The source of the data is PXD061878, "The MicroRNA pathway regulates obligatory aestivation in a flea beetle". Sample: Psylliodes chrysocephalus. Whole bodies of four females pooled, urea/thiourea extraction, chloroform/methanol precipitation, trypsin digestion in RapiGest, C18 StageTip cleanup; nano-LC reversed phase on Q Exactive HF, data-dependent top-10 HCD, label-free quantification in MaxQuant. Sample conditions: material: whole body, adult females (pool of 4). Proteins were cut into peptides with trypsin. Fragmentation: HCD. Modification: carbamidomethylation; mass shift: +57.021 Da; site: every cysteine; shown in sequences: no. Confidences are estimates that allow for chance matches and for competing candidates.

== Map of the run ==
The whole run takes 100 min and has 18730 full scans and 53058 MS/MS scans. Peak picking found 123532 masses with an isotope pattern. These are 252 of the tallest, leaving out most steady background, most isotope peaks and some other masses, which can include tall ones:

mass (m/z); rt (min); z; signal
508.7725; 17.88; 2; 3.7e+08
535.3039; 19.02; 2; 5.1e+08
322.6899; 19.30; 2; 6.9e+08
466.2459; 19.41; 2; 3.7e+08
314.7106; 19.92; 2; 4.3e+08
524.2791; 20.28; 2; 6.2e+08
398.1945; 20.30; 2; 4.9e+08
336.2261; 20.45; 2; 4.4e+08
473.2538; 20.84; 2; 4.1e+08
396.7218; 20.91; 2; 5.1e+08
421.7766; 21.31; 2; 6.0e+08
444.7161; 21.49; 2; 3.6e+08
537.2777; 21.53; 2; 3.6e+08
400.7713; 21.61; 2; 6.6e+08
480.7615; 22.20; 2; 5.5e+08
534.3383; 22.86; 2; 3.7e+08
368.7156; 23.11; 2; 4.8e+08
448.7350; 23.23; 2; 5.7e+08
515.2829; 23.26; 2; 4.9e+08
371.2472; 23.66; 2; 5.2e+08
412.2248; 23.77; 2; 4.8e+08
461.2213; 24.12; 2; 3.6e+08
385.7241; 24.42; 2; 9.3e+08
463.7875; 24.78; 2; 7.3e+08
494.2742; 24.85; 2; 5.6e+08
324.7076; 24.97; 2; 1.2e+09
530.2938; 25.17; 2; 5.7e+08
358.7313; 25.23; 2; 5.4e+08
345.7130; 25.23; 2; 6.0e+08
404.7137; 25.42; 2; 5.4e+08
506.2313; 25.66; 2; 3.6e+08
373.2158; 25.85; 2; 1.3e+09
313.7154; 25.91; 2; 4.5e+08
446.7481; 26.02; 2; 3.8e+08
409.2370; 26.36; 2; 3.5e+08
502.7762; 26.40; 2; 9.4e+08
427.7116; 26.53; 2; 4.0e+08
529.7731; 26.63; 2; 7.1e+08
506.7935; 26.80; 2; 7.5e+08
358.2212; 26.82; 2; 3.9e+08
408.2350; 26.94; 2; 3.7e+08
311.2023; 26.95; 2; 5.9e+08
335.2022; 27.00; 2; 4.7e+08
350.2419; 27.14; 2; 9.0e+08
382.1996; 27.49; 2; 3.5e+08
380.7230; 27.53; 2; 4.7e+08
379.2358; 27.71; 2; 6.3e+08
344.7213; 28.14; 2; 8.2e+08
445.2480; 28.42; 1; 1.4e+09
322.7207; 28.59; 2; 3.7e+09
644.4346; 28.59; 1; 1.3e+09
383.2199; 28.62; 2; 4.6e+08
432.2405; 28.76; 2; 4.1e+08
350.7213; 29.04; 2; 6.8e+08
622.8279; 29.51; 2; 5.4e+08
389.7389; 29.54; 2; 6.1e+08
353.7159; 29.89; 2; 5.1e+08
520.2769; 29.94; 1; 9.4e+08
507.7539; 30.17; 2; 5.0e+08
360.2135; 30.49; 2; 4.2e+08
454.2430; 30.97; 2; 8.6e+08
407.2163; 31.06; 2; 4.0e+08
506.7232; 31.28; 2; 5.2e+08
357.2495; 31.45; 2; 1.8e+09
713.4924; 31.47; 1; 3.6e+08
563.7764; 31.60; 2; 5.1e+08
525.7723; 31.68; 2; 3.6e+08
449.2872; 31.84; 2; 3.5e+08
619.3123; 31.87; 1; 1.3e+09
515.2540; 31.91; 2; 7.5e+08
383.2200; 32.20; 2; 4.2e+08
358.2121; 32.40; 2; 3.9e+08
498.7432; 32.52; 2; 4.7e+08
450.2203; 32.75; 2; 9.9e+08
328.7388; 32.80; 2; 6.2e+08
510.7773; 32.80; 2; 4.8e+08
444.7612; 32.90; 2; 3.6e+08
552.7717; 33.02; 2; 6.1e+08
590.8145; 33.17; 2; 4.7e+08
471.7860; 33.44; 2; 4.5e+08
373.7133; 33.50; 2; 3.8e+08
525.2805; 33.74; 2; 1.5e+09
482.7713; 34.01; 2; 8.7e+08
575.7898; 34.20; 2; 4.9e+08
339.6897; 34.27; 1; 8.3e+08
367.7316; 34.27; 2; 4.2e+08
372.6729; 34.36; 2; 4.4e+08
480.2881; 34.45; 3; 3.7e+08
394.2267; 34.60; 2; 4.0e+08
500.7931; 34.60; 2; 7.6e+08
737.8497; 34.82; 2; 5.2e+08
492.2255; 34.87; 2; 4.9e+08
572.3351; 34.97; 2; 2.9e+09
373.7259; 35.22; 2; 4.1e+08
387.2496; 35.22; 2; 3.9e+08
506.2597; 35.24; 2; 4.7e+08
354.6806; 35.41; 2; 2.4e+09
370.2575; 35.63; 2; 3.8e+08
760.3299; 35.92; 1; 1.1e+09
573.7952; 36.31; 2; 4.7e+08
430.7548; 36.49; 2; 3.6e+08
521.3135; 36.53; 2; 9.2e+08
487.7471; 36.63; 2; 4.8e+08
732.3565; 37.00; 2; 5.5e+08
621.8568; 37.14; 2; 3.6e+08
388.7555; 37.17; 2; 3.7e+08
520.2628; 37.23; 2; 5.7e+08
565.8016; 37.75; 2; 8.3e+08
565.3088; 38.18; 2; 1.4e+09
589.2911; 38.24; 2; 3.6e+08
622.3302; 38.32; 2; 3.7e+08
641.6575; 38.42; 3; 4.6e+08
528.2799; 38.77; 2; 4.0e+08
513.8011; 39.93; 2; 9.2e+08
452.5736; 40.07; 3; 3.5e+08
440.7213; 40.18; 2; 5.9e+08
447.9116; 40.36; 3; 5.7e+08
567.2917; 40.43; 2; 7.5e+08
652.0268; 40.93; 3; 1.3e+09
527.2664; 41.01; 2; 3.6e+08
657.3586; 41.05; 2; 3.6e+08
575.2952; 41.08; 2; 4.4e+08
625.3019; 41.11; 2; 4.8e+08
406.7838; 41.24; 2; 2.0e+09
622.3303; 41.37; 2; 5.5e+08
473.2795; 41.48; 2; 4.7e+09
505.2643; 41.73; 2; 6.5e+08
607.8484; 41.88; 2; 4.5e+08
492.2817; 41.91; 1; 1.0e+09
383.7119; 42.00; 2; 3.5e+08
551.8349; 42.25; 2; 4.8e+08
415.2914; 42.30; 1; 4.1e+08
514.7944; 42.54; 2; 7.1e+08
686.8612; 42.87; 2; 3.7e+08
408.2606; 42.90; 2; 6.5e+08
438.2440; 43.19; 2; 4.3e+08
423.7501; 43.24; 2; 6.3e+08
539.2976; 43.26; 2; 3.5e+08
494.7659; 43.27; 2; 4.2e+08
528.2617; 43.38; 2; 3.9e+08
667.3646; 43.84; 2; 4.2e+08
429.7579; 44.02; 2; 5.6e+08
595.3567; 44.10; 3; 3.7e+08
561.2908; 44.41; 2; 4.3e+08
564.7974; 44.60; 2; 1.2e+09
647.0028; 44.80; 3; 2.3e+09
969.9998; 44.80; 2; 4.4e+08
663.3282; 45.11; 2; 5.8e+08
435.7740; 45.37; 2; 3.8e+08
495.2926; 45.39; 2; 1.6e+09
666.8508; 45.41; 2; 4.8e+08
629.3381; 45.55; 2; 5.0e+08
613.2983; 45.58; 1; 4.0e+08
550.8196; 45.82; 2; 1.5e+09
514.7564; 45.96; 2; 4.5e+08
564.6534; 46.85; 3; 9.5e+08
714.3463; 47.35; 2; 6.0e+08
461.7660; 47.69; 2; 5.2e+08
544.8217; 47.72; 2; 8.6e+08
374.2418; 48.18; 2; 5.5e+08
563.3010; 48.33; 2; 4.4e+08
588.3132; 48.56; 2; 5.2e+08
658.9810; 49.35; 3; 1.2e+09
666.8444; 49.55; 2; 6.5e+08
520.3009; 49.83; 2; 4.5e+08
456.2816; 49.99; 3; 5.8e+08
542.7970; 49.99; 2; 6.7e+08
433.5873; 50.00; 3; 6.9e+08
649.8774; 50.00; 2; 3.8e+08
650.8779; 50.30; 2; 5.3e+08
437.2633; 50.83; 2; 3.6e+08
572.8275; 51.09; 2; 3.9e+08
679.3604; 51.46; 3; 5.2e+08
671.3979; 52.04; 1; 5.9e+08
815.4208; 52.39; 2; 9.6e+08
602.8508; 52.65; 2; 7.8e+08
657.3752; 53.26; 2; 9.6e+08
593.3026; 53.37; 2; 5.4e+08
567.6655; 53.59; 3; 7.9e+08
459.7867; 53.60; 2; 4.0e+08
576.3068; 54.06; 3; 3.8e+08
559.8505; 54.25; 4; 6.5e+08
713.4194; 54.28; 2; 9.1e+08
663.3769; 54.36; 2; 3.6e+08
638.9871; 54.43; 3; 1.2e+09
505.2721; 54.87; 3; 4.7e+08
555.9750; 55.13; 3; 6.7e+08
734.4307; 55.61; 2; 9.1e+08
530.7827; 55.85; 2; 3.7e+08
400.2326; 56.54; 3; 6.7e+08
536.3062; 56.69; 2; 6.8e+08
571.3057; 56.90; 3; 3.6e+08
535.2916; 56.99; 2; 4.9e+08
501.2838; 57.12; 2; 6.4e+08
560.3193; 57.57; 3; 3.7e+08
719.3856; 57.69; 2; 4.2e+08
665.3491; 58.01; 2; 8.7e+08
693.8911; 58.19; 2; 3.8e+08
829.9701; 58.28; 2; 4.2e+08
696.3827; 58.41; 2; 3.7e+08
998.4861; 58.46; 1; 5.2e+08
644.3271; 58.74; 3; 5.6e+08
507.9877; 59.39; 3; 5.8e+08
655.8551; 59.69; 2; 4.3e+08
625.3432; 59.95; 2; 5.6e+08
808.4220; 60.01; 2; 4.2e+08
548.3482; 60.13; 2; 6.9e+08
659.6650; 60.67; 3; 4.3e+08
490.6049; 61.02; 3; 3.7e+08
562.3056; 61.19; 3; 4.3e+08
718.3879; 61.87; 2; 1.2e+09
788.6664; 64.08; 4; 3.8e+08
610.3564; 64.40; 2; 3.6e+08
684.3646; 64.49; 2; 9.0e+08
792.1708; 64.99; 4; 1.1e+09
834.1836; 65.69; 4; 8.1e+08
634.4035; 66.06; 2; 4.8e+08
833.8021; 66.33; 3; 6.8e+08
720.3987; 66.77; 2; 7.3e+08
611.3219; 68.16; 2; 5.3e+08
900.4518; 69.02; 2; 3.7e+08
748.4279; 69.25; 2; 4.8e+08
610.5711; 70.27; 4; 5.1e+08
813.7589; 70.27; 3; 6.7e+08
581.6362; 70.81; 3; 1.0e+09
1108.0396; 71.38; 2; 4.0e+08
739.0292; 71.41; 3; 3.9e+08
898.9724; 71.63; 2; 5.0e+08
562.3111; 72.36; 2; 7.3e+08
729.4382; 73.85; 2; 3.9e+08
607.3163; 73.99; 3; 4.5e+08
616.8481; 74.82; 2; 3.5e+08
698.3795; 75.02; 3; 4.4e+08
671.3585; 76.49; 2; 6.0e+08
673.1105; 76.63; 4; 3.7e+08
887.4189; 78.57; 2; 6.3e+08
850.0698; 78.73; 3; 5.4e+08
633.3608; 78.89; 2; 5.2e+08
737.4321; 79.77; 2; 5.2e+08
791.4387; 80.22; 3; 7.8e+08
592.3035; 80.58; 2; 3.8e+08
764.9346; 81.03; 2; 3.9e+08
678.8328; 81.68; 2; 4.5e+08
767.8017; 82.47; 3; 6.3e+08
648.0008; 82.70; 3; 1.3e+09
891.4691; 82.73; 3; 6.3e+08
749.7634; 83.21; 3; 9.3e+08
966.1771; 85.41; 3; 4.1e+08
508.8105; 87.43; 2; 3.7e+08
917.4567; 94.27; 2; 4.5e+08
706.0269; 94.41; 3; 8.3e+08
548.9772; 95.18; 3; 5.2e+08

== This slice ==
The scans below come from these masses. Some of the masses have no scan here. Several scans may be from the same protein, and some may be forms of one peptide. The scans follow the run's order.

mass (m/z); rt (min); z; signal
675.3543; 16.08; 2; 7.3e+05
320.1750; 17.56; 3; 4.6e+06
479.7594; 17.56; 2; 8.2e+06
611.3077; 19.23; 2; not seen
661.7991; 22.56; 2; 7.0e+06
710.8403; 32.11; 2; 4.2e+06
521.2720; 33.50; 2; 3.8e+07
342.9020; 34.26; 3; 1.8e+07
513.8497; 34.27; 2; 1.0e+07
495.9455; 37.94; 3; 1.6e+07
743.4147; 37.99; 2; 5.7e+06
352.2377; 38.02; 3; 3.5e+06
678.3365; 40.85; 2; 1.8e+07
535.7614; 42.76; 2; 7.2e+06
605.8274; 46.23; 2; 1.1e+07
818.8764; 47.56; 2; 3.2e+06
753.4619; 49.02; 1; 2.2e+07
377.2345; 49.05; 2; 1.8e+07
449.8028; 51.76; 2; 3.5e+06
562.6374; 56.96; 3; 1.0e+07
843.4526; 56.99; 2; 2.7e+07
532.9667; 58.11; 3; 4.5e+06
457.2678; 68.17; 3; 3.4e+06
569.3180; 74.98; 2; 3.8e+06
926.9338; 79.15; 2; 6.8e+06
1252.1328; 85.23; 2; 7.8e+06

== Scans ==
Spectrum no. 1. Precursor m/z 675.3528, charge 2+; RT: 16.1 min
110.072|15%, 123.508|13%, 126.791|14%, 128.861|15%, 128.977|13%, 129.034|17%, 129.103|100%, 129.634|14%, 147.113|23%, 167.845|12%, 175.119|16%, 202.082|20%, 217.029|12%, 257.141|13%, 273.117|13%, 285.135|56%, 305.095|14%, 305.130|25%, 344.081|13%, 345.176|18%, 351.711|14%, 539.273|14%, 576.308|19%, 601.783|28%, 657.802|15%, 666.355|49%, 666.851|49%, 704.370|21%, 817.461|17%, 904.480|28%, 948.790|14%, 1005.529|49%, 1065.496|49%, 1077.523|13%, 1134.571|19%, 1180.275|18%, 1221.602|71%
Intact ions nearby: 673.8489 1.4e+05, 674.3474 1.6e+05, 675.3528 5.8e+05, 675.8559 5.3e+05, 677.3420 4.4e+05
Proposed peptides: {"KSETSIQNSISR": "very high"}
Protein: 3-hydroxyacyl-CoA dehydrogenase (PSYICH_LOCUS1880, A0A9P0CG67)
Peak annotations:
175.12,y1
345.18,b3
576.31,y5
704.37,y6
904.48,y8
1005.53,y9
1134.57,y10
1221.60,y11

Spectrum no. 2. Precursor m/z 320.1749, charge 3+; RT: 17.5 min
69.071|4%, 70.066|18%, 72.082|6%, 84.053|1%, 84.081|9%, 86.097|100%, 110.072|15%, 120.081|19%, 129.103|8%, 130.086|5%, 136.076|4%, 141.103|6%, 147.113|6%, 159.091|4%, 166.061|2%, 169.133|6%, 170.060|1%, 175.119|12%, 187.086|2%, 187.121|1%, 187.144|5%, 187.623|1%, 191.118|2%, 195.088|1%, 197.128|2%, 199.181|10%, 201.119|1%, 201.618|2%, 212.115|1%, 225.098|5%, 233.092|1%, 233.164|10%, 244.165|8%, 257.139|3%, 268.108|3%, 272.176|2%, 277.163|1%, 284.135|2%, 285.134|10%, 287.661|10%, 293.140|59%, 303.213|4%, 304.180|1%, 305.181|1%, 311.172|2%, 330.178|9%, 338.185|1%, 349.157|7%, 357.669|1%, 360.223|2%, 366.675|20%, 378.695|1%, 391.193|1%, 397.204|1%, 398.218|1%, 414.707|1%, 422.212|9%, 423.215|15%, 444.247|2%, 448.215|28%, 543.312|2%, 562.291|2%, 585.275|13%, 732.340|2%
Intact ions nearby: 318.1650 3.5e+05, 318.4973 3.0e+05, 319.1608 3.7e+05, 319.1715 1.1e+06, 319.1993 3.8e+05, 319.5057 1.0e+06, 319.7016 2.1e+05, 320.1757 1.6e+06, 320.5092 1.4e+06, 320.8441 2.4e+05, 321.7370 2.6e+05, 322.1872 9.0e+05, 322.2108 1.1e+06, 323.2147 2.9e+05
Proposed peptides: {"IIFHGTDR": "very high"}
Protein: CRAL-TRIO domain-containing protein (PSYICH_LOCUS7329, A0A9P0CSR6)
Peak annotations:
86.10,L/I immonium
110.07,H immonium
120.08,F immonium
175.12,y1
195.09,int. HG
199.18,a2
257.14,int. FH-CO
284.14,y5-H2O 2+
285.13,int. FH
293.14,y5 2+
357.67,y6-H2O 2+
366.68,y6 2+
391.19,y3
398.22,int. IFH
414.71,y7-NH3 2+
423.22,y7 2+
448.22,y4
585.28,y5
732.34,y6

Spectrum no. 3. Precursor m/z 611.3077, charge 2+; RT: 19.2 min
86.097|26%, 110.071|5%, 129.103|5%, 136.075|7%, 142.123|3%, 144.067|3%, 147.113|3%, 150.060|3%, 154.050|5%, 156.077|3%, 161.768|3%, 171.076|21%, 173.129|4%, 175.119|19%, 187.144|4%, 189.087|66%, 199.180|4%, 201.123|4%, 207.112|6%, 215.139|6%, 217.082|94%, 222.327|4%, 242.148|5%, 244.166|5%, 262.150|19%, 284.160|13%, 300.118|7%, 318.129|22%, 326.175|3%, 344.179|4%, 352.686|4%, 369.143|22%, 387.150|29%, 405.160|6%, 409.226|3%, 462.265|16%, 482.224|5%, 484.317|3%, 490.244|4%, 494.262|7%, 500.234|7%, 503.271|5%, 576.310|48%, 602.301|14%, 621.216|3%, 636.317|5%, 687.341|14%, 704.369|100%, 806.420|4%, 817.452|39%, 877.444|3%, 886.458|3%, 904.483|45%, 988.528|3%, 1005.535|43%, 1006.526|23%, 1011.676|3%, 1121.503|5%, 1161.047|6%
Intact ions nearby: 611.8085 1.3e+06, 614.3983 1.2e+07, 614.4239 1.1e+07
Relative to scan 1, this peptide measures about 128.09 Da lighter. The peaks in common include that scan's y1, y5, y6, y8 and y9. Shifted by that mass: that scan's b3 to 217.08 (b2 here).
Proposed peptides: {"SETSIQNSISR": "very high"}
Protein: 3-hydroxyacyl-CoA dehydrogenase (PSYICH_LOCUS1880, A0A9P0CG67)
Peak annotations:
86.10,L/I immonium
173.13,int. SI-CO
175.12,y1
189.09,a2
201.12,int. SI
217.08,b2
242.15,int. IQ
262.15,y2
300.12,b3-H2O
318.13,b3
344.18,y6-NH3 2+
352.69,y6 2+
387.15,b4-H2O
405.16,b4
409.23,y7 2+
462.27,y4
494.26,y9-H2O 2+
500.23,b5-H2O
503.27,y9 2+
576.31,y5
602.30,parent-H2O 2+
687.34,y6-NH3
704.37,y6
817.45,y7
904.48,y8
1005.54,y9

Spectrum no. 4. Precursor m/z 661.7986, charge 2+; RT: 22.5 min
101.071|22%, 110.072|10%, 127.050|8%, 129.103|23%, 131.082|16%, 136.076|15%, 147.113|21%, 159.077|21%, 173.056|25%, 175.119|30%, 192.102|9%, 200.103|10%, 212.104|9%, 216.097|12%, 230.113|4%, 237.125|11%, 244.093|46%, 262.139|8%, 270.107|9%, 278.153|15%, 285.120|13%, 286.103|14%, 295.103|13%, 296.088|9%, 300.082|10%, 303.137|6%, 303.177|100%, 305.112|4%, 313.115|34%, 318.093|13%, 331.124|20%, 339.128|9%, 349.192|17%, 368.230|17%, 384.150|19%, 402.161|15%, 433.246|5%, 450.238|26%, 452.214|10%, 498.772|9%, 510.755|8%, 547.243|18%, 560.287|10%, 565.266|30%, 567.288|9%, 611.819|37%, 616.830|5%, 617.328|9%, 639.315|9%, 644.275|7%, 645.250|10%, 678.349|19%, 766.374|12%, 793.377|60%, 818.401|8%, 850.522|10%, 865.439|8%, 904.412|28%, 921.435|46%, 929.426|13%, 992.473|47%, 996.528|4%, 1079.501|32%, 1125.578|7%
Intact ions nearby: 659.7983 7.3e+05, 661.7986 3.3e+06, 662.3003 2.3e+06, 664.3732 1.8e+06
Proposed peptides: {"GDASAQDIDTAMK": "very high"}
Protein: 3-hydroxyacyl-CoA dehydrogenase (PSYICH_LOCUS1880, A0A9P0CG67)
Peak annotations:
101.07,Q immonium
129.10,y1-H2O
131.08,int. AS-CO
147.11,y1
159.08,int. AS
173.06,b2
200.10,int. AQ
212.10,int. ASA-H2O
216.10,a3
230.11,int. ASA
244.09,b3
278.15,y2
313.12,b4-H2O
331.12,b4
349.19,y3
384.15,b5-H2O
402.16,b5
450.24,y4
452.21,y8-H2O 2+
565.27,y5
645.25,b7
678.35,y6
793.38,y7
904.41,y8-NH3
921.44,y8
992.47,y9
1079.50,y10

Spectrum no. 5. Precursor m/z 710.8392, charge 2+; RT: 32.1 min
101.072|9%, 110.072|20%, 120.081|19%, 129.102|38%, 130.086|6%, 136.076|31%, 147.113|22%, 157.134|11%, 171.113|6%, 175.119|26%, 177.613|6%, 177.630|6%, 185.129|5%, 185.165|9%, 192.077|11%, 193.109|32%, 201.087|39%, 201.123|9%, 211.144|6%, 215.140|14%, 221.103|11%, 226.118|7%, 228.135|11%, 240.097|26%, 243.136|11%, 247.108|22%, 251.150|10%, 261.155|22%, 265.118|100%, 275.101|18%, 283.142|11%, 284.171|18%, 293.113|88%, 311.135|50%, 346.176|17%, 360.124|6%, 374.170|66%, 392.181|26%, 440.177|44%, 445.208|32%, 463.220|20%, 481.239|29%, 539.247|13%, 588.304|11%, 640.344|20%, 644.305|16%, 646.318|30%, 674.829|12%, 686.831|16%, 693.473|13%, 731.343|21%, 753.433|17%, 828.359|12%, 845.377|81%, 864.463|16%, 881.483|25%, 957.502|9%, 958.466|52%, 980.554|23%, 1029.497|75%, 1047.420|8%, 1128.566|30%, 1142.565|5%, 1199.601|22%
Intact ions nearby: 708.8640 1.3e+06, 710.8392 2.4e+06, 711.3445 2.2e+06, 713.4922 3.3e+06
Proposed peptides: {"EYVAINSYGYNK": "very high"}
Protein: CRAL-TRIO domain-containing protein (PSYICH_LOCUS7329, A0A9P0CSR6)
Peak annotations:
129.10,y1-H2O
130.09,y1-NH3
136.08,Y immonium
147.11,y1
157.13,int. AI-CO
171.11,int. VA
185.13,int. AI
228.14,int. IN
261.16,y2
265.12,a2
275.10,b2-H2O
293.11,b2
374.17,b3-H2O
392.18,b3
445.21,b4-H2O
463.22,b4
481.24,y4
644.31,y5
646.32,y11 2+
828.36,y7-NH3
845.38,y7
958.47,y8
1029.50,y9
1128.57,y10

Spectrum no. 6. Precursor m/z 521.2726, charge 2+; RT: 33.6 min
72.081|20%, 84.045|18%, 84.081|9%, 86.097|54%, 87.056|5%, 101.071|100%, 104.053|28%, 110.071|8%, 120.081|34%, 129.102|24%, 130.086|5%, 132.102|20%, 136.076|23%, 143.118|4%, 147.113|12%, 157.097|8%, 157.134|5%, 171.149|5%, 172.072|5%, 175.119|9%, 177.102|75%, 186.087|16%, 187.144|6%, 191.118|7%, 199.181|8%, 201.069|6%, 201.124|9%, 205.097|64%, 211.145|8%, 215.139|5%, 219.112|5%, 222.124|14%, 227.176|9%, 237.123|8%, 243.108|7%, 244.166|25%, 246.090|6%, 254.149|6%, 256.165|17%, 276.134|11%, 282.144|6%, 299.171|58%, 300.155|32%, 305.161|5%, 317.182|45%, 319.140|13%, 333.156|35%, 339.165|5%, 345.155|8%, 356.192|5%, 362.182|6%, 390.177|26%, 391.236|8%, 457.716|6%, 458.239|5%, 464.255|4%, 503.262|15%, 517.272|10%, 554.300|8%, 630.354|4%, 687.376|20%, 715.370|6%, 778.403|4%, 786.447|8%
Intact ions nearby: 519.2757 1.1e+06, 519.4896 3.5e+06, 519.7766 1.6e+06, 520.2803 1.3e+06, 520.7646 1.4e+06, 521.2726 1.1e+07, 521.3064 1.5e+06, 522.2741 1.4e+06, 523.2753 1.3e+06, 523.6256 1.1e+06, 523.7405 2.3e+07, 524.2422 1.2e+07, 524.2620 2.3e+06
Proposed peptides: {"MNQLYFPK at M+1": "moderate"}
Protein: 28S ribosomal protein S22, mitochondrial (PSYICH_LOCUS5914, A0A9P0CQP9), if the peptide is right
Peak annotations:
84.05,Q-NH3 immonium
84.08,K-NH3 immonium
86.10,L/I immonium
87.06,N immonium
101.07,Q immonium
104.05,M immonium
120.08,F immonium
129.10,y1-H2O
130.09,y1-NH3
136.08,Y immonium
147.11,y1
244.17,y2
246.09,b2
391.24,y3
554.30,y4
778.40,y6-NH3

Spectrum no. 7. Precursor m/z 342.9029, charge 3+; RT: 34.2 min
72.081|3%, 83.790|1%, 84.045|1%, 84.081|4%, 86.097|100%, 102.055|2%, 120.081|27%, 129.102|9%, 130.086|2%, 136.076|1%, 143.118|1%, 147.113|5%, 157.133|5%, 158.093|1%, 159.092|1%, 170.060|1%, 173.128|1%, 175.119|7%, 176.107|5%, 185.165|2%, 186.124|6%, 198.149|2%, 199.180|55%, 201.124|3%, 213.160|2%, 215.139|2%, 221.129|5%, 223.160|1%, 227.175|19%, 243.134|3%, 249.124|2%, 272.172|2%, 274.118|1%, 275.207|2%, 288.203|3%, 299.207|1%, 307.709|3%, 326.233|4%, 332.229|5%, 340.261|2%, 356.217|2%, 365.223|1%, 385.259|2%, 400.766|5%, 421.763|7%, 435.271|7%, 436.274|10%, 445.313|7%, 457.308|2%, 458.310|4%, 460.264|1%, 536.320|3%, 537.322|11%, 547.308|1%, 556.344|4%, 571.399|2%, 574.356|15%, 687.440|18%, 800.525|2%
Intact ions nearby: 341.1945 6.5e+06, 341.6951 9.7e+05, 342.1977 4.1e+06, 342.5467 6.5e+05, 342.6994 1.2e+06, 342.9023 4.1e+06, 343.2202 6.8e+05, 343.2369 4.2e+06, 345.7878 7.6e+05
Proposed peptides: {"ILIIELGKK": "very high"}
Protein: CRAL-TRIO domain-containing protein (PSYICH_LOCUS7329, A0A9P0CSR6)
Peak annotations:
84.05,E-H2O immonium
84.08,K-NH3 immonium
86.10,L/I immonium
102.06,E immonium
129.10,y1-H2O
130.09,y1-NH3
147.11,y1
186.12,int. GK
199.18,a2
215.14,int. IE-CO
223.16,y4 2+
227.18,b2
243.13,int. IE
275.21,y2
299.21,int. LGK
332.23,y3
340.26,b3
356.22,int. IIE
400.77,y7 2+
445.31,y4
457.31,y8 2+
556.34,y5-H2O
574.36,y5
687.44,y6
800.53,y7

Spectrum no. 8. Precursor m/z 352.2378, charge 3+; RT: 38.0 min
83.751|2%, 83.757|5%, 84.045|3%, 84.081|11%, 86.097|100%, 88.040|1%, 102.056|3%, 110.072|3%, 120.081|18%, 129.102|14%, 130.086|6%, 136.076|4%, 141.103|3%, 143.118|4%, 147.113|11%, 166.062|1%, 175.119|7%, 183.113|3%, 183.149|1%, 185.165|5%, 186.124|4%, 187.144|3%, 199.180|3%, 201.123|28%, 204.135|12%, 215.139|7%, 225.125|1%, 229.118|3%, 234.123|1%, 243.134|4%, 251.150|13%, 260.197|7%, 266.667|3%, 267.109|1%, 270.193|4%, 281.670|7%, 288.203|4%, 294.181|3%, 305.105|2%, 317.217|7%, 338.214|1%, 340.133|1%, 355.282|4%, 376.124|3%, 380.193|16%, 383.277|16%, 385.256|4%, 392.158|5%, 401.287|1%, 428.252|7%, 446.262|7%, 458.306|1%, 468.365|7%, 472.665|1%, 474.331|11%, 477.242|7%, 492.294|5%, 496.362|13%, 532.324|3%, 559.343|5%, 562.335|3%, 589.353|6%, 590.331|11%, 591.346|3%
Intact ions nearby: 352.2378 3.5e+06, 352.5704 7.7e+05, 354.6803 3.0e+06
Proposed peptides: {"RILIIELGK": "very high"}
Protein: CRAL-TRIO domain-containing protein (PSYICH_LOCUS7329, A0A9P0CSR6)
Peak annotations:
84.05,E-H2O immonium
84.08,K-NH3 immonium
86.10,L/I immonium
102.06,E immonium
129.10,y1-H2O
130.09,y1-NH3
147.11,y1
186.12,y2-H2O
204.14,y2
215.14,int. IE-CO
225.13,int. IE-H2O
243.13,int. IE
270.19,b2
317.22,y3
355.28,a3
383.28,b3
428.25,y4-H2O
446.26,y4
468.37,a4
496.36,b4
559.34,y5

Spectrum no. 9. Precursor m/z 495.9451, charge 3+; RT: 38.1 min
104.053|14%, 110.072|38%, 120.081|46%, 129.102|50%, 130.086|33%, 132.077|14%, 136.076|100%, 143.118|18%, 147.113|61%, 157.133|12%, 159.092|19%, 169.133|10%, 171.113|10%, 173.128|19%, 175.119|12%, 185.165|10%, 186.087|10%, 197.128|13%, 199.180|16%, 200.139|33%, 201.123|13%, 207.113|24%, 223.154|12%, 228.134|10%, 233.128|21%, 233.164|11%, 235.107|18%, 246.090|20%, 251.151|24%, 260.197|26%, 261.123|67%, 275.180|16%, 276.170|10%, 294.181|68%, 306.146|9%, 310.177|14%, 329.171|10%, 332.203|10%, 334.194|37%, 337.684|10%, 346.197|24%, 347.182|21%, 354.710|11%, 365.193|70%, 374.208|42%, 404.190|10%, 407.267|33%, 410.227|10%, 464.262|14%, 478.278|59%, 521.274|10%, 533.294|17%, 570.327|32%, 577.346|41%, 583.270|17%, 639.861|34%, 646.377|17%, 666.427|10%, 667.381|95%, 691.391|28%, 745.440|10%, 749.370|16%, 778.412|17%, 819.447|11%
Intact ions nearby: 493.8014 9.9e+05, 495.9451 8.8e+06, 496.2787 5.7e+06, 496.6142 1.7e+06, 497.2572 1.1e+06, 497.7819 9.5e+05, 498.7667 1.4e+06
Proposed peptides: {"NIHIVNQPYIFK": "very high"}
Protein: CRAL-TRIO domain-containing protein (PSYICH_LOCUS7329, A0A9P0CSR6)
Peak annotations:
110.07,H immonium
120.08,F immonium
129.10,y1-H2O
130.09,y1-NH3
136.08,Y immonium
147.11,y1
200.14,a2
223.15,int. IH-CO
228.13,b2
233.13,int. PY-CO
251.15,int. IH
261.12,int. PY
276.17,y2-H2O
294.18,y2
334.19,y5 2+
337.68,b6-NH3 2+
346.20,b6 2+
347.18,b3-H2O
365.19,b3
374.21,int. PYI
407.27,y3
410.23,b7 2+
464.26,int. HIVN
478.28,b4
521.27,int. PYIF
570.33,y4
577.35,b5
667.38,y5
691.39,b6
778.41,y6-NH3
819.45,b7

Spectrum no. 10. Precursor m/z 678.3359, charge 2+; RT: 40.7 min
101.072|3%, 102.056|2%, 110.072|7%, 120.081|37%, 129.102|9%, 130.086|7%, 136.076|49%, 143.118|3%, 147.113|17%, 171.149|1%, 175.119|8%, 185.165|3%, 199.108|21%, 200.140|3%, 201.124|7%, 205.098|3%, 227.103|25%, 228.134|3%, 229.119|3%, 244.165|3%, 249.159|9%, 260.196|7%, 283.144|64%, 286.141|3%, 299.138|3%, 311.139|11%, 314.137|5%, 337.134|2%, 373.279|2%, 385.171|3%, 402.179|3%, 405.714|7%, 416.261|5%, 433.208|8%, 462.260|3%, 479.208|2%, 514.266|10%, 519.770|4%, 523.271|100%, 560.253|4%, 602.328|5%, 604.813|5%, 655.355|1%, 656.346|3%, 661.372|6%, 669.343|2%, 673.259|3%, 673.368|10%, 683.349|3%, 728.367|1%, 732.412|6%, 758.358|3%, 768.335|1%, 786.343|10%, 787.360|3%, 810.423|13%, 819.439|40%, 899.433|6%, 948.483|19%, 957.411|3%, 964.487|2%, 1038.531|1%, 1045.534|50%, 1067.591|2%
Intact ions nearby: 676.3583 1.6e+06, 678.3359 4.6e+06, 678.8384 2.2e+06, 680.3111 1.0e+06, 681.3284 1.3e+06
Proposed peptides: {"FYPESACQLIK": "very high"}
Protein: CRAL-TRIO domain-containing protein (PSYICH_LOCUS7329, A0A9P0CSR6)
Peak annotations:
101.07,Q immonium
102.06,E immonium
120.08,F immonium
129.10,y1-H2O
130.09,y1-NH3
136.08,Y immonium
147.11,y1
199.11,int. PE-CO
227.10,int. PE
260.20,y2
283.14,a2
311.14,b2
314.14,int. PES
373.28,y3
385.17,int. PESA
402.18,int. CQL
514.27,y9-H2O 2+
523.27,y9 2+
661.37,y5
673.26,int. PESACQ
732.41,y6
819.44,y7
948.48,y8
1045.53,y9

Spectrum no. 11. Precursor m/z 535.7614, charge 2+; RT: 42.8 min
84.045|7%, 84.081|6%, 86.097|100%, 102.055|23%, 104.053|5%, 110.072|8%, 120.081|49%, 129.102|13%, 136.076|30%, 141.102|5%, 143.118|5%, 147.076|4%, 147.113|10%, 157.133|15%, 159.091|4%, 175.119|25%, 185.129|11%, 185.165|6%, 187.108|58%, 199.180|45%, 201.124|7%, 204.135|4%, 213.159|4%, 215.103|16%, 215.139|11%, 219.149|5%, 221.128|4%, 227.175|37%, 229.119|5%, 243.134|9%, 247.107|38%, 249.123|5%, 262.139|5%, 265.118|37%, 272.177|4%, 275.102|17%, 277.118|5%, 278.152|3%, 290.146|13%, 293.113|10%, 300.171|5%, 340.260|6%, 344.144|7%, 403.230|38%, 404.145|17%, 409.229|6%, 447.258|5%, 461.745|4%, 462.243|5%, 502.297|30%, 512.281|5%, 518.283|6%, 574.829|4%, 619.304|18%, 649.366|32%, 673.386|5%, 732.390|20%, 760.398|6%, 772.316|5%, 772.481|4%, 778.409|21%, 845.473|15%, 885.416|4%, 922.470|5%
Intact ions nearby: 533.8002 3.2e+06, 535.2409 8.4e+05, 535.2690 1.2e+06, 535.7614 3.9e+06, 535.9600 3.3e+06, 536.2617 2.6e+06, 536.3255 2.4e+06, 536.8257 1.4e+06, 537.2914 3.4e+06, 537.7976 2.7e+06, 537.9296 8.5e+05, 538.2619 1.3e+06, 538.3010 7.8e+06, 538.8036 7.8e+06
Proposed peptides: {"EYEFVLDR": "very high"}
Protein: 28S ribosomal protein S22, mitochondrial (PSYICH_LOCUS5914, A0A9P0CQP9)
Peak annotations:
84.05,E-H2O immonium
86.10,L/I immonium
102.06,a1
120.08,F immonium
136.08,Y immonium
175.12,y1
185.17,int. VL-CO
201.12,int. LD-CO
213.16,int. VL
229.12,int. LD
249.12,int. EF-CO
265.12,a2
275.10,b2-H2O
277.12,int. EF
290.15,y2
293.11,b2
403.23,y3
404.15,b3-H2O
502.30,y4
649.37,y5
760.40,y6-H2O
778.41,y6

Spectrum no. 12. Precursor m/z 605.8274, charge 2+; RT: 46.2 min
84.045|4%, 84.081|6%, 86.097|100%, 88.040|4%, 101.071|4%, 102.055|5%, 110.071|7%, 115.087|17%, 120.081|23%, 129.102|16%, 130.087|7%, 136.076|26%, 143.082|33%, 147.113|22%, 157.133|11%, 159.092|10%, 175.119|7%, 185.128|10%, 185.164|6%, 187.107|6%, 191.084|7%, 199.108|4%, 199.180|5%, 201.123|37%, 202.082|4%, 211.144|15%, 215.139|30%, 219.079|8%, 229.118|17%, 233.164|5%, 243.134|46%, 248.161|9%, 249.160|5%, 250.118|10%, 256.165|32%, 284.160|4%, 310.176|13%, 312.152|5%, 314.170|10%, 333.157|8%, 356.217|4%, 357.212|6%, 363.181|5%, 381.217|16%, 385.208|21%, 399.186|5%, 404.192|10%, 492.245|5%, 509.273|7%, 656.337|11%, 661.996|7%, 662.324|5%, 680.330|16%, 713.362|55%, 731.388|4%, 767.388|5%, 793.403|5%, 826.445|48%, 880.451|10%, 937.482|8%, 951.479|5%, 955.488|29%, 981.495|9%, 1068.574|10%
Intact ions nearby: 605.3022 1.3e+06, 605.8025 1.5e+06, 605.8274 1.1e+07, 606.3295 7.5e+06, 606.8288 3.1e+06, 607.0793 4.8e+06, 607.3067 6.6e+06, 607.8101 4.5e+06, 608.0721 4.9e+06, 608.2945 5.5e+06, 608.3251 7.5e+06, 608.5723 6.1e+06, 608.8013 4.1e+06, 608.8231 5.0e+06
Proposed peptides: {"AALELGFQAYK": "very high"}
Protein: 28S ribosomal protein S22, mitochondrial (PSYICH_LOCUS5914, A0A9P0CQP9)
Peak annotations:
84.05,E-H2O immonium
84.08,K-NH3 immonium
86.10,L/I immonium
101.07,Q immonium
102.06,E immonium
115.09,a2
120.08,F immonium
129.10,y1-H2O
130.09,y1-NH3
136.08,Y immonium
143.08,b2
147.11,y1
157.13,int. AL-CO
185.13,int. AL
215.14,int. LE-CO
243.13,int. LE
256.17,b3
310.18,y2
314.17,int. ALE
333.16,int. GFQ
356.22,int. LEL
357.21,a4
381.22,y3
385.21,b4
404.19,int. GFQA
492.25,y4-NH3
509.27,y4
656.34,y5
713.36,y6
826.45,y7
937.48,y8-H2O
955.49,y8
1068.57,y9

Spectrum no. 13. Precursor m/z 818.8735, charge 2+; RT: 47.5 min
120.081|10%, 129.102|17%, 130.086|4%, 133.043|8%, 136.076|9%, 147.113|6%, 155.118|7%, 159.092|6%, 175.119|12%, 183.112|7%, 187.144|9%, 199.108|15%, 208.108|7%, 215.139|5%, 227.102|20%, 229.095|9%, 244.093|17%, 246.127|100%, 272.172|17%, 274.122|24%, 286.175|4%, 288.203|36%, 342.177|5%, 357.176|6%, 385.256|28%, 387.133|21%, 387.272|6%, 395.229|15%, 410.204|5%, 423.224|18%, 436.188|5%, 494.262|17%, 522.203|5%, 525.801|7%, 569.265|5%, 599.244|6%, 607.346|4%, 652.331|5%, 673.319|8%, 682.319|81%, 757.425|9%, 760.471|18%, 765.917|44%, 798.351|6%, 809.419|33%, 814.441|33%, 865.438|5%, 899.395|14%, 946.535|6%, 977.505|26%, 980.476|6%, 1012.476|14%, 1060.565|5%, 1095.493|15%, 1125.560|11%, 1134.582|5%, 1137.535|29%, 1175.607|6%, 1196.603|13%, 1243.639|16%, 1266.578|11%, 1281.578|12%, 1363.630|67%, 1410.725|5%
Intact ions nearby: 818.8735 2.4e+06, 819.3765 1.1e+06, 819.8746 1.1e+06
Proposed peptides: {"CLPECYGGSLDLPR": "very high"}
Protein: CRAL-TRIO domain-containing protein (PSYICH_LOCUS7329, A0A9P0CSR6)
Peak annotations:
133.04,a1
136.08,Y immonium
175.12,y1
199.11,int. PE-CO
227.10,int. PE
246.13,a2
272.17,y2
274.12,b2
385.26,y3
387.13,int. PEC
673.32,y12-H2O 2+
682.32,y12 2+
757.43,y7
814.44,y8
977.51,y9
1137.54,y10
1266.58,y11
1363.63,y12

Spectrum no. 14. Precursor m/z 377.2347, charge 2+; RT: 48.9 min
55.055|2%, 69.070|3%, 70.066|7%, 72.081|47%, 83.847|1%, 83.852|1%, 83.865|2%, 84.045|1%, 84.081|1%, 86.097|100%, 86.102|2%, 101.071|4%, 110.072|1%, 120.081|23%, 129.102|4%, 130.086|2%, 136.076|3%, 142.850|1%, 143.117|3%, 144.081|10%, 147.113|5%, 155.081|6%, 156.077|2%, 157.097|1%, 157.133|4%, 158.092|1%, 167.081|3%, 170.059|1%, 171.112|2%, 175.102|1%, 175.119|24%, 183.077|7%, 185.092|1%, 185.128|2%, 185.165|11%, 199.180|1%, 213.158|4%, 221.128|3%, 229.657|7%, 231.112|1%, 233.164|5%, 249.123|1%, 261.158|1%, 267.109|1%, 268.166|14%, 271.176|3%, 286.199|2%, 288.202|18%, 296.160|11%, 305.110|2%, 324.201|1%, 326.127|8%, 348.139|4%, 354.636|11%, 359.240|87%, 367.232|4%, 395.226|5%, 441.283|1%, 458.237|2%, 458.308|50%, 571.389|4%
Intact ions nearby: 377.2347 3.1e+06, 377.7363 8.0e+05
Proposed peptides: {"(pyro)-QAIVALR": "very high"}
Protein: CRAL-TRIO domain-containing protein (PSYICH_LOCUS7329, A0A9P0CSR6)
Peak annotations:
72.08,V immonium
84.05,a1
86.10,L/I immonium
101.07,Q immonium
143.12,int. VA-CO
155.08,a2
157.13,int. AI-CO
158.09,y1-NH3
171.11,int. VA
175.12,y1
183.08,b2
185.13,int. AI
185.17,int. IV-CO
213.16,int. IV
229.66,y4 2+
268.17,a3
271.18,y2-NH3
286.20,y5 2+
288.20,y2
296.16,b3
359.24,y3
367.23,a4
395.23,b4
441.28,y4-NH3
458.31,y4
571.39,y5

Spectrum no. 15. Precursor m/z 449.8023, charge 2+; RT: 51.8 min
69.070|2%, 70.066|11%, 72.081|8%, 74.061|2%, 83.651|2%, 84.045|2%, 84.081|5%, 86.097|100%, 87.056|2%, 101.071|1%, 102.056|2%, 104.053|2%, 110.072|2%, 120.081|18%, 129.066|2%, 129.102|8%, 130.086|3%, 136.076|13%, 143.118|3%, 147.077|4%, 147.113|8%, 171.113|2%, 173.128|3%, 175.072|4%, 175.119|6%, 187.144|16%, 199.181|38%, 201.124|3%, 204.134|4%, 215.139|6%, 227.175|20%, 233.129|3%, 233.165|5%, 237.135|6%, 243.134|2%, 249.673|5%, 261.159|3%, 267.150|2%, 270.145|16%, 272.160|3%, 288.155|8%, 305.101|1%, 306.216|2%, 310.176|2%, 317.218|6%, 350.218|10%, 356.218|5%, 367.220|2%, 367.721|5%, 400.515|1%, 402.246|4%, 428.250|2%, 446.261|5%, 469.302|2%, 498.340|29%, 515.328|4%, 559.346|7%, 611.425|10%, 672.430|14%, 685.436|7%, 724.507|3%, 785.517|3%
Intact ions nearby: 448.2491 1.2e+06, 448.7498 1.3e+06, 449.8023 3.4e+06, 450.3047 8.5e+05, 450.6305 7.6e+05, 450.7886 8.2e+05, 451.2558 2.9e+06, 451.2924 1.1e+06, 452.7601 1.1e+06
Against scan 7, this peptide measures about 128.10 Da lighter. Shared peaks include scan 7's b2 and y1. Shifted by that mass: scan 7's y3 to 204.13 (y2 here), y4 to 317.22 (y3 here), y5 to 446.26 (y4 here), y6 to 559.35 (y5 here), y7 to 672.43 (y6 here).
Proposed peptides: {"ILIIELGK": "very high"}
Protein: CRAL-TRIO domain-containing protein (PSYICH_LOCUS7329, A0A9P0CSR6)
Peak annotations:
84.05,E-H2O immonium
84.08,K-NH3 immonium
86.10,L/I immonium
102.06,E immonium
129.10,y1-H2O
130.09,y1-NH3
143.12,int. LG-CO
147.11,y1
171.11,int. LG
199.18,a2
204.13,y2
215.14,int. IE-CO
227.18,b2
243.13,int. IE
317.22,y3
356.22,int. IIE
428.25,y4-H2O
446.26,y4
469.30,int. LIIE
559.35,y5
672.43,y6
785.52,y7
Probably mixed in: SSILPLLR [z=2] - b2 175.07, y1 175.12, b3 288.16, y4 498.34, y5 611.43, y6 724.51

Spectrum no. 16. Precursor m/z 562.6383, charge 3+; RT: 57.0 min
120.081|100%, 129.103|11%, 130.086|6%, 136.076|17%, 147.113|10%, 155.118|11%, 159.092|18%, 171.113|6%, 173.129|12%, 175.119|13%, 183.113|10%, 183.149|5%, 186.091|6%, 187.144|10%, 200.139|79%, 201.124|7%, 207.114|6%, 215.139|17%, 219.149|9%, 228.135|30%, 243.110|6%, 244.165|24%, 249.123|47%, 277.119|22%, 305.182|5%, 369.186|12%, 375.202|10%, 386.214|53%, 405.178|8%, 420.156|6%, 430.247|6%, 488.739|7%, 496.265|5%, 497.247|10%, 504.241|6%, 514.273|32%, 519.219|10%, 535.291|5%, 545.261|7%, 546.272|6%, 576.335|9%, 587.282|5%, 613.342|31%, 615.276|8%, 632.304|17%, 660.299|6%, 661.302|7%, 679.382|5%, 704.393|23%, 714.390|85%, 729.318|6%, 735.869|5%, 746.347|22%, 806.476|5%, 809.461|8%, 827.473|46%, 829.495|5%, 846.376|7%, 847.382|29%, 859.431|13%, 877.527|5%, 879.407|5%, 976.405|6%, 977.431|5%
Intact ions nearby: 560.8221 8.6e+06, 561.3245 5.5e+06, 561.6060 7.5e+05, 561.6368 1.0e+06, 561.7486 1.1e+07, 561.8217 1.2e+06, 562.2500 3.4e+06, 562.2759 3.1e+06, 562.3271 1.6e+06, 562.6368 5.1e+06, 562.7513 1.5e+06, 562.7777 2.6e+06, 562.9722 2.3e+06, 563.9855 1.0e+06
Proposed peptides: {"NIFEQNILTVQPNR": "very high"}
Protein: CRAL-TRIO domain-containing protein (PSYICH_LOCUS7329, A0A9P0CSR6)
Peak annotations:
120.08,F immonium
173.13,int. TV-CO
175.12,y1
183.11,int. TV-H2O
187.14,int. LT-CO
200.14,a2
201.12,int. TV
215.14,int. LT
228.14,b2
243.11,int. QN
249.12,int. FE-CO
277.12,int. FE
369.19,y3-NH3
375.20,b3
386.21,y3
405.18,int. FEQ
496.27,y4-H2O
497.25,y4-NH3
504.24,b4
514.27,y4
519.22,int. FEQN
613.34,y5
615.28,b5-NH3
632.30,b5
714.39,y6
729.32,b6-NH3
746.35,b6
809.46,y7-H2O
827.47,y7
859.43,b7

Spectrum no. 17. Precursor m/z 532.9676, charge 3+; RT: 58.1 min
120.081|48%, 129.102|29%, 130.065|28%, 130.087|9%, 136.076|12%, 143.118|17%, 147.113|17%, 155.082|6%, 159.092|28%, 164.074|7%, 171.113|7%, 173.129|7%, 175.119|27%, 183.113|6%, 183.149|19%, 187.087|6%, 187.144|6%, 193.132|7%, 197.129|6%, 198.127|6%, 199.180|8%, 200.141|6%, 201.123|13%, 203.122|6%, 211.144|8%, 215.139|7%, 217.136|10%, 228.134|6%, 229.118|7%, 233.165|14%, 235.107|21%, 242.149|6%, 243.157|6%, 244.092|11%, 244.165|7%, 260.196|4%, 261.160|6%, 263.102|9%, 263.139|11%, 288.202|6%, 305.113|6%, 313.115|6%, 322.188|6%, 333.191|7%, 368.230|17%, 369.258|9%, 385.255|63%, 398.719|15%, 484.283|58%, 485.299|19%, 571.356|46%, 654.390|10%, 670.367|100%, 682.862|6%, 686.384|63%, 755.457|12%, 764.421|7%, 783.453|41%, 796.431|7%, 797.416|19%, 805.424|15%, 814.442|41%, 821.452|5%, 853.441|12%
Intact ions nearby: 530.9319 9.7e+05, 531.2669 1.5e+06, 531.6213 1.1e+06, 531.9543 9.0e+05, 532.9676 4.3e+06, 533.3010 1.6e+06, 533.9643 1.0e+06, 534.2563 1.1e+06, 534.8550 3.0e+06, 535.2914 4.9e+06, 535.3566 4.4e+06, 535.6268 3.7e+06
Proposed peptides: {"RIVDWLQDSVPLR": "very high"}
Protein: CRAL-TRIO domain-containing protein (PSYICH_LOCUS7329, A0A9P0CSR6)
Peak annotations:
159.09,W immonium
175.12,y1
183.15,int. PL-CO
193.13,y3 2+
197.13,int. VP
211.14,int. PL
242.15,int. LQ
244.09,int. QD
288.20,y2
368.23,y3-NH3
369.26,b3
385.26,y3
398.72,y7-H2O 2+
484.28,b4
571.36,y5
670.37,b5
686.38,y6
755.46,a6
783.45,b6
796.43,y7-H2O
797.42,y7-NH3
814.44,y7

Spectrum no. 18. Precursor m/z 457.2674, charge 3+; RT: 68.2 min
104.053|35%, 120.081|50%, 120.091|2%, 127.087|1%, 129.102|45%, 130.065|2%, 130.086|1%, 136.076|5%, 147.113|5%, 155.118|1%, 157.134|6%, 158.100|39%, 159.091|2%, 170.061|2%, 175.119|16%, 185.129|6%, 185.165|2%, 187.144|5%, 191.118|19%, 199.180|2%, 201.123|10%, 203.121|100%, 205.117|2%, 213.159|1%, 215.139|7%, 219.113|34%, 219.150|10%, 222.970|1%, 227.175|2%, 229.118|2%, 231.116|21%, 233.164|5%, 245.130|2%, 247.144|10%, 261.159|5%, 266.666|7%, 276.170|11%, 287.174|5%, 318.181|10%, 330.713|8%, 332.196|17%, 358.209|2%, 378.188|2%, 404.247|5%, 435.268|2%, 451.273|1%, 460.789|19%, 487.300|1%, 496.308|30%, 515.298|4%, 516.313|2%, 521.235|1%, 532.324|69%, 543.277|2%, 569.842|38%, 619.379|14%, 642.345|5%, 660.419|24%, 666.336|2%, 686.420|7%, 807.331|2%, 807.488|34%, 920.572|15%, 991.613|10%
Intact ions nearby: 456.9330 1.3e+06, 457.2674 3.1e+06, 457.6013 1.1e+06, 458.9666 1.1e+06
Proposed peptides: {"MVFALFKPFLR at M+1": "very high"}
Protein: CRAL-TRIO domain-containing protein (PSYICH_LOCUS7329, A0A9P0CSR6)
Peak annotations:
104.05,M immonium
120.08,F immonium
157.13,int. AL-CO
175.12,y1
185.13,int. AL
191.12,int. FA-CO
203.12,a2
219.11,int. FA
219.15,int. VF-CO
231.12,b2
233.16,int. LF-CO
245.13,int. PF
247.14,int. VF
261.16,int. LF
266.67,y4 2+
276.17,int. FK
318.18,int. VFA
330.71,y5 2+
332.20,int. FAL
378.19,b3
404.25,y6 2+
435.27,y3
460.79,y7 2+
496.31,y8 2+
515.30,y4-NH3
532.32,y4
569.84,y9 2+
619.38,y10 2+
660.42,y5
807.49,y6
920.57,y7
991.61,y8

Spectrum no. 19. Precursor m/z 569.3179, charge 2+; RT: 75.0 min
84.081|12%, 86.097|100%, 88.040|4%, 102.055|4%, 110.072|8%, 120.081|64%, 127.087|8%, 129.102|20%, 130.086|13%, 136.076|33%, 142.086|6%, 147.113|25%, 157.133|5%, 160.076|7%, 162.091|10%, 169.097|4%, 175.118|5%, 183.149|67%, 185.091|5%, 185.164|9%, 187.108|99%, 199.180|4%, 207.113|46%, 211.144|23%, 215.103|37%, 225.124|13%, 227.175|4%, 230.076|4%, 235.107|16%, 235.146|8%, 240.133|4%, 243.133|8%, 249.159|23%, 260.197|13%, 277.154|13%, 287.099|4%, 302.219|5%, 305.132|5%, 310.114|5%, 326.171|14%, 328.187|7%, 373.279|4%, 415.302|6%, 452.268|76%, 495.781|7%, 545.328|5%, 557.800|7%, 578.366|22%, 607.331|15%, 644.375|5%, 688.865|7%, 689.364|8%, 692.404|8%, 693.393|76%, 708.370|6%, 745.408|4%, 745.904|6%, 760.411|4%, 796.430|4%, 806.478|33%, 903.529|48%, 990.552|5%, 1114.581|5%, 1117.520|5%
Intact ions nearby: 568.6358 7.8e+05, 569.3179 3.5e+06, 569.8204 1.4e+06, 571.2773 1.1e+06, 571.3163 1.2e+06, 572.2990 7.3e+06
Proposed peptides: unidentified

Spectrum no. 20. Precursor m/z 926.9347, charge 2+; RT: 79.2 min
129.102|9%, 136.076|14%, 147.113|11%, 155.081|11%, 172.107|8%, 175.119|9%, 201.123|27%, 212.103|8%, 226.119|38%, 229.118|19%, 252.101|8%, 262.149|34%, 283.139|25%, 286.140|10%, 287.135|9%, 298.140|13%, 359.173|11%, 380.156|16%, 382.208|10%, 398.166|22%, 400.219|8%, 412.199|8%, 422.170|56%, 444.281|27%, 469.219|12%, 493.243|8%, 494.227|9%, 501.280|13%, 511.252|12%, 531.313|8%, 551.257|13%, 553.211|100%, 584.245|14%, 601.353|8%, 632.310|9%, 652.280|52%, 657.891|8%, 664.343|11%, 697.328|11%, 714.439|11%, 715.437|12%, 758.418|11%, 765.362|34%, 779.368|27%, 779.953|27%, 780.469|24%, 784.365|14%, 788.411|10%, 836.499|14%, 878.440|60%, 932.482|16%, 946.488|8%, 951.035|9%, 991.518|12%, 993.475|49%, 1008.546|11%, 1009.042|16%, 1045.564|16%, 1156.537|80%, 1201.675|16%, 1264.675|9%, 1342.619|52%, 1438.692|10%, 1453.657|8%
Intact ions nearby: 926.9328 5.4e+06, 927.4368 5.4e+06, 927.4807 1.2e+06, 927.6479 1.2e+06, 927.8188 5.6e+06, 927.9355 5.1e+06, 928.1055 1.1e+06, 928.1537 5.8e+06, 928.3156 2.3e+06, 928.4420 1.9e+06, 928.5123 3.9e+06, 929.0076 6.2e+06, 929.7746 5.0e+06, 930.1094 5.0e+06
Proposed peptides: {"IDGPQWYDLLVMCDK": "very high"}
Protein: CRAL-TRIO domain-containing protein (PSYICH_LOCUS7329, A0A9P0CSR6)
Peak annotations:
129.10,y1-H2O
136.08,Y immonium
147.11,y1
155.08,int. GP
201.12,a2
226.12,int. PQ
229.12,b2
283.14,int. GPQ
286.14,b3
398.17,int. DGPQ
412.20,int. PQW
422.17,y3
469.22,int. GPQW
493.24,b5-H2O
494.23,b5-NH3
511.25,b5
553.21,y4
652.28,y5
697.33,b6
765.36,y6
784.37,y12 2+
878.44,y7
993.48,y8
1156.54,y9
1342.62,y10
1453.66,y11-NH3

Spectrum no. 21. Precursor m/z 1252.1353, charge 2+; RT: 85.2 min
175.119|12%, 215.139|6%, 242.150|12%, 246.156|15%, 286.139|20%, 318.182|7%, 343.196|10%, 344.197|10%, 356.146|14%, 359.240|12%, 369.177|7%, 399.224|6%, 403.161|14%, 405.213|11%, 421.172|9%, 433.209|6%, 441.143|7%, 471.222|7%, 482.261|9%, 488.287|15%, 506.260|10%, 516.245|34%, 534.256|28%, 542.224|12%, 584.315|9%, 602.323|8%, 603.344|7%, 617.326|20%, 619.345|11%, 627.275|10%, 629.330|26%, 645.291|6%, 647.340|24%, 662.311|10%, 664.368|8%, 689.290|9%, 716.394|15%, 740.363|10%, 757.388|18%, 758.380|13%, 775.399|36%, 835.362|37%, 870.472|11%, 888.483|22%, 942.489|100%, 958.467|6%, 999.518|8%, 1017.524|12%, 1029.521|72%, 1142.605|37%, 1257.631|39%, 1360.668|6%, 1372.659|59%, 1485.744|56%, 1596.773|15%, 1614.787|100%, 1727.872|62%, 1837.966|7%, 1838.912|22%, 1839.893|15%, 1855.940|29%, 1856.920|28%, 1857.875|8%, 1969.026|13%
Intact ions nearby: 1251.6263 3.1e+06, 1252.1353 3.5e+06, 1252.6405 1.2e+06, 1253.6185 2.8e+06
Proposed peptides: {"LGDFTLQIELDDLSPEVEEIAR at M+1": "very high"}
Protein: CRAL-TRIO domain-containing protein (PSYICH_LOCUS7329, A0A9P0CSR6)
Peak annotations:
175.12,y1
215.14,int. TL
242.15,int. LQ
246.16,y2
286.14,b3
343.20,int. TLQ
359.24,y3
405.21,a4
421.17,int. GDFT
433.21,b4
488.29,y4
506.26,a5
516.25,b5-H2O
534.26,b5
617.33,y5
619.35,a6
647.34,b6
716.39,y6
757.39,b7-H2O
775.40,b7
870.47,b8-H2O
888.48,b8
942.49,y8
999.52,b9-H2O
1017.52,b9
1029.52,y9
1142.61,y10
1257.63,y11
1360.67,b12
1372.66,y12
1485.74,y13
1596.77,y14-H2O
1614.79,y14
1727.87,y15
1838.91,y16-NH3
1855.94,y16
1969.03,y17

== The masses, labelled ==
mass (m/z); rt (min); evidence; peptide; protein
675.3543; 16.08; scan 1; KSETSIQNSISR; 3-hydroxyacyl-CoA dehydrogenase (A0A9P0CG67)
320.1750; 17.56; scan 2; IIFHGTDR; CRAL-TRIO domain-containing protein (A0A9P0CSR6)
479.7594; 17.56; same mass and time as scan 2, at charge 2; IIFHGTDR; CRAL-TRIO domain-containing protein (A0A9P0CSR6)
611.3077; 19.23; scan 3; SETSIQNSISR; 3-hydroxyacyl-CoA dehydrogenase (A0A9P0CG67)
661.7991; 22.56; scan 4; GDASAQDIDTAMK; 3-hydroxyacyl-CoA dehydrogenase (A0A9P0CG67)
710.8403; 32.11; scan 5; EYVAINSYGYNK; CRAL-TRIO domain-containing protein (A0A9P0CSR6)
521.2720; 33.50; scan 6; MNQLYFPK at M+1 (uncertain); 28S ribosomal protein S22, mitochondrial (A0A9P0CQP9), if the peptide is right
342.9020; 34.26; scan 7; ILIIELGKK; CRAL-TRIO domain-containing protein (A0A9P0CSR6)
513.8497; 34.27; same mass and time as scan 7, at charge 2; ILIIELGKK; CRAL-TRIO domain-containing protein (A0A9P0CSR6)
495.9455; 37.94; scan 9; NIHIVNQPYIFK; CRAL-TRIO domain-containing protein (A0A9P0CSR6)
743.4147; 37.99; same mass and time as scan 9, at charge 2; NIHIVNQPYIFK; CRAL-TRIO domain-containing protein (A0A9P0CSR6)
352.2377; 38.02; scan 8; RILIIELGK; CRAL-TRIO domain-containing protein (A0A9P0CSR6)
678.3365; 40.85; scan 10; FYPESACQLIK; CRAL-TRIO domain-containing protein (A0A9P0CSR6)
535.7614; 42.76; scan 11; EYEFVLDR; 28S ribosomal protein S22, mitochondrial (A0A9P0CQP9)
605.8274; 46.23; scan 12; AALELGFQAYK; 28S ribosomal protein S22, mitochondrial (A0A9P0CQP9)
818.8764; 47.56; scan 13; CLPECYGGSLDLPR; CRAL-TRIO domain-containing protein (A0A9P0CSR6)
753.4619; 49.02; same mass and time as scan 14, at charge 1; (pyro)-QAIVALR; CRAL-TRIO domain-containing protein (A0A9P0CSR6)
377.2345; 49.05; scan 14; (pyro)-QAIVALR; CRAL-TRIO domain-containing protein (A0A9P0CSR6)
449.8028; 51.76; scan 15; ILIIELGK; CRAL-TRIO domain-containing protein (A0A9P0CSR6)
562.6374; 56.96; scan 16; NIFEQNILTVQPNR; CRAL-TRIO domain-containing protein (A0A9P0CSR6)
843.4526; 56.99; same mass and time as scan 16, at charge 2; NIFEQNILTVQPNR; CRAL-TRIO domain-containing protein (A0A9P0CSR6)
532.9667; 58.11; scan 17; RIVDWLQDSVPLR; CRAL-TRIO domain-containing protein (A0A9P0CSR6)
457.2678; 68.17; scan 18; MVFALFKPFLR at M+1; CRAL-TRIO domain-containing protein (A0A9P0CSR6)
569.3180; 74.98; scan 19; no label; -
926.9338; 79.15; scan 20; IDGPQWYDLLVMCDK; CRAL-TRIO domain-containing protein (A0A9P0CSR6)
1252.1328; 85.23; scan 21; LGDFTLQIELDDLSPEVEEIAR at M+1; CRAL-TRIO domain-containing protein (A0A9P0CSR6)

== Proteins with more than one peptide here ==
- Scans 1, 3 and 4: 3 peptides of 3-hydroxyacyl-CoA dehydrogenase (PSYICH_LOCUS1880, A0A9P0CG67). These scans cover residues 59-70 and 231-243 of its 309 residues.
- Scans 2, 5, 7, 8, 9, 10, 13, 14, 15, 16, 17, 18, 20 and 21: 14 peptides of CRAL-TRIO domain-containing protein (PSYICH_LOCUS7329, A0A9P0CSR6). These scans cover residues 47-68, 80-86, 114-124, 147-160, 166-175, 232-244, 247-269, 276-283 and 294-334 of its 338 residues.
- Scans 11 and 12: 2 peptides of 28S ribosomal protein S22, mitochondrial (PSYICH_LOCUS5914, A0A9P0CQP9). These scans cover residues 207-214 and 317-327 of its 347 residues. Scan 6 may belong here too.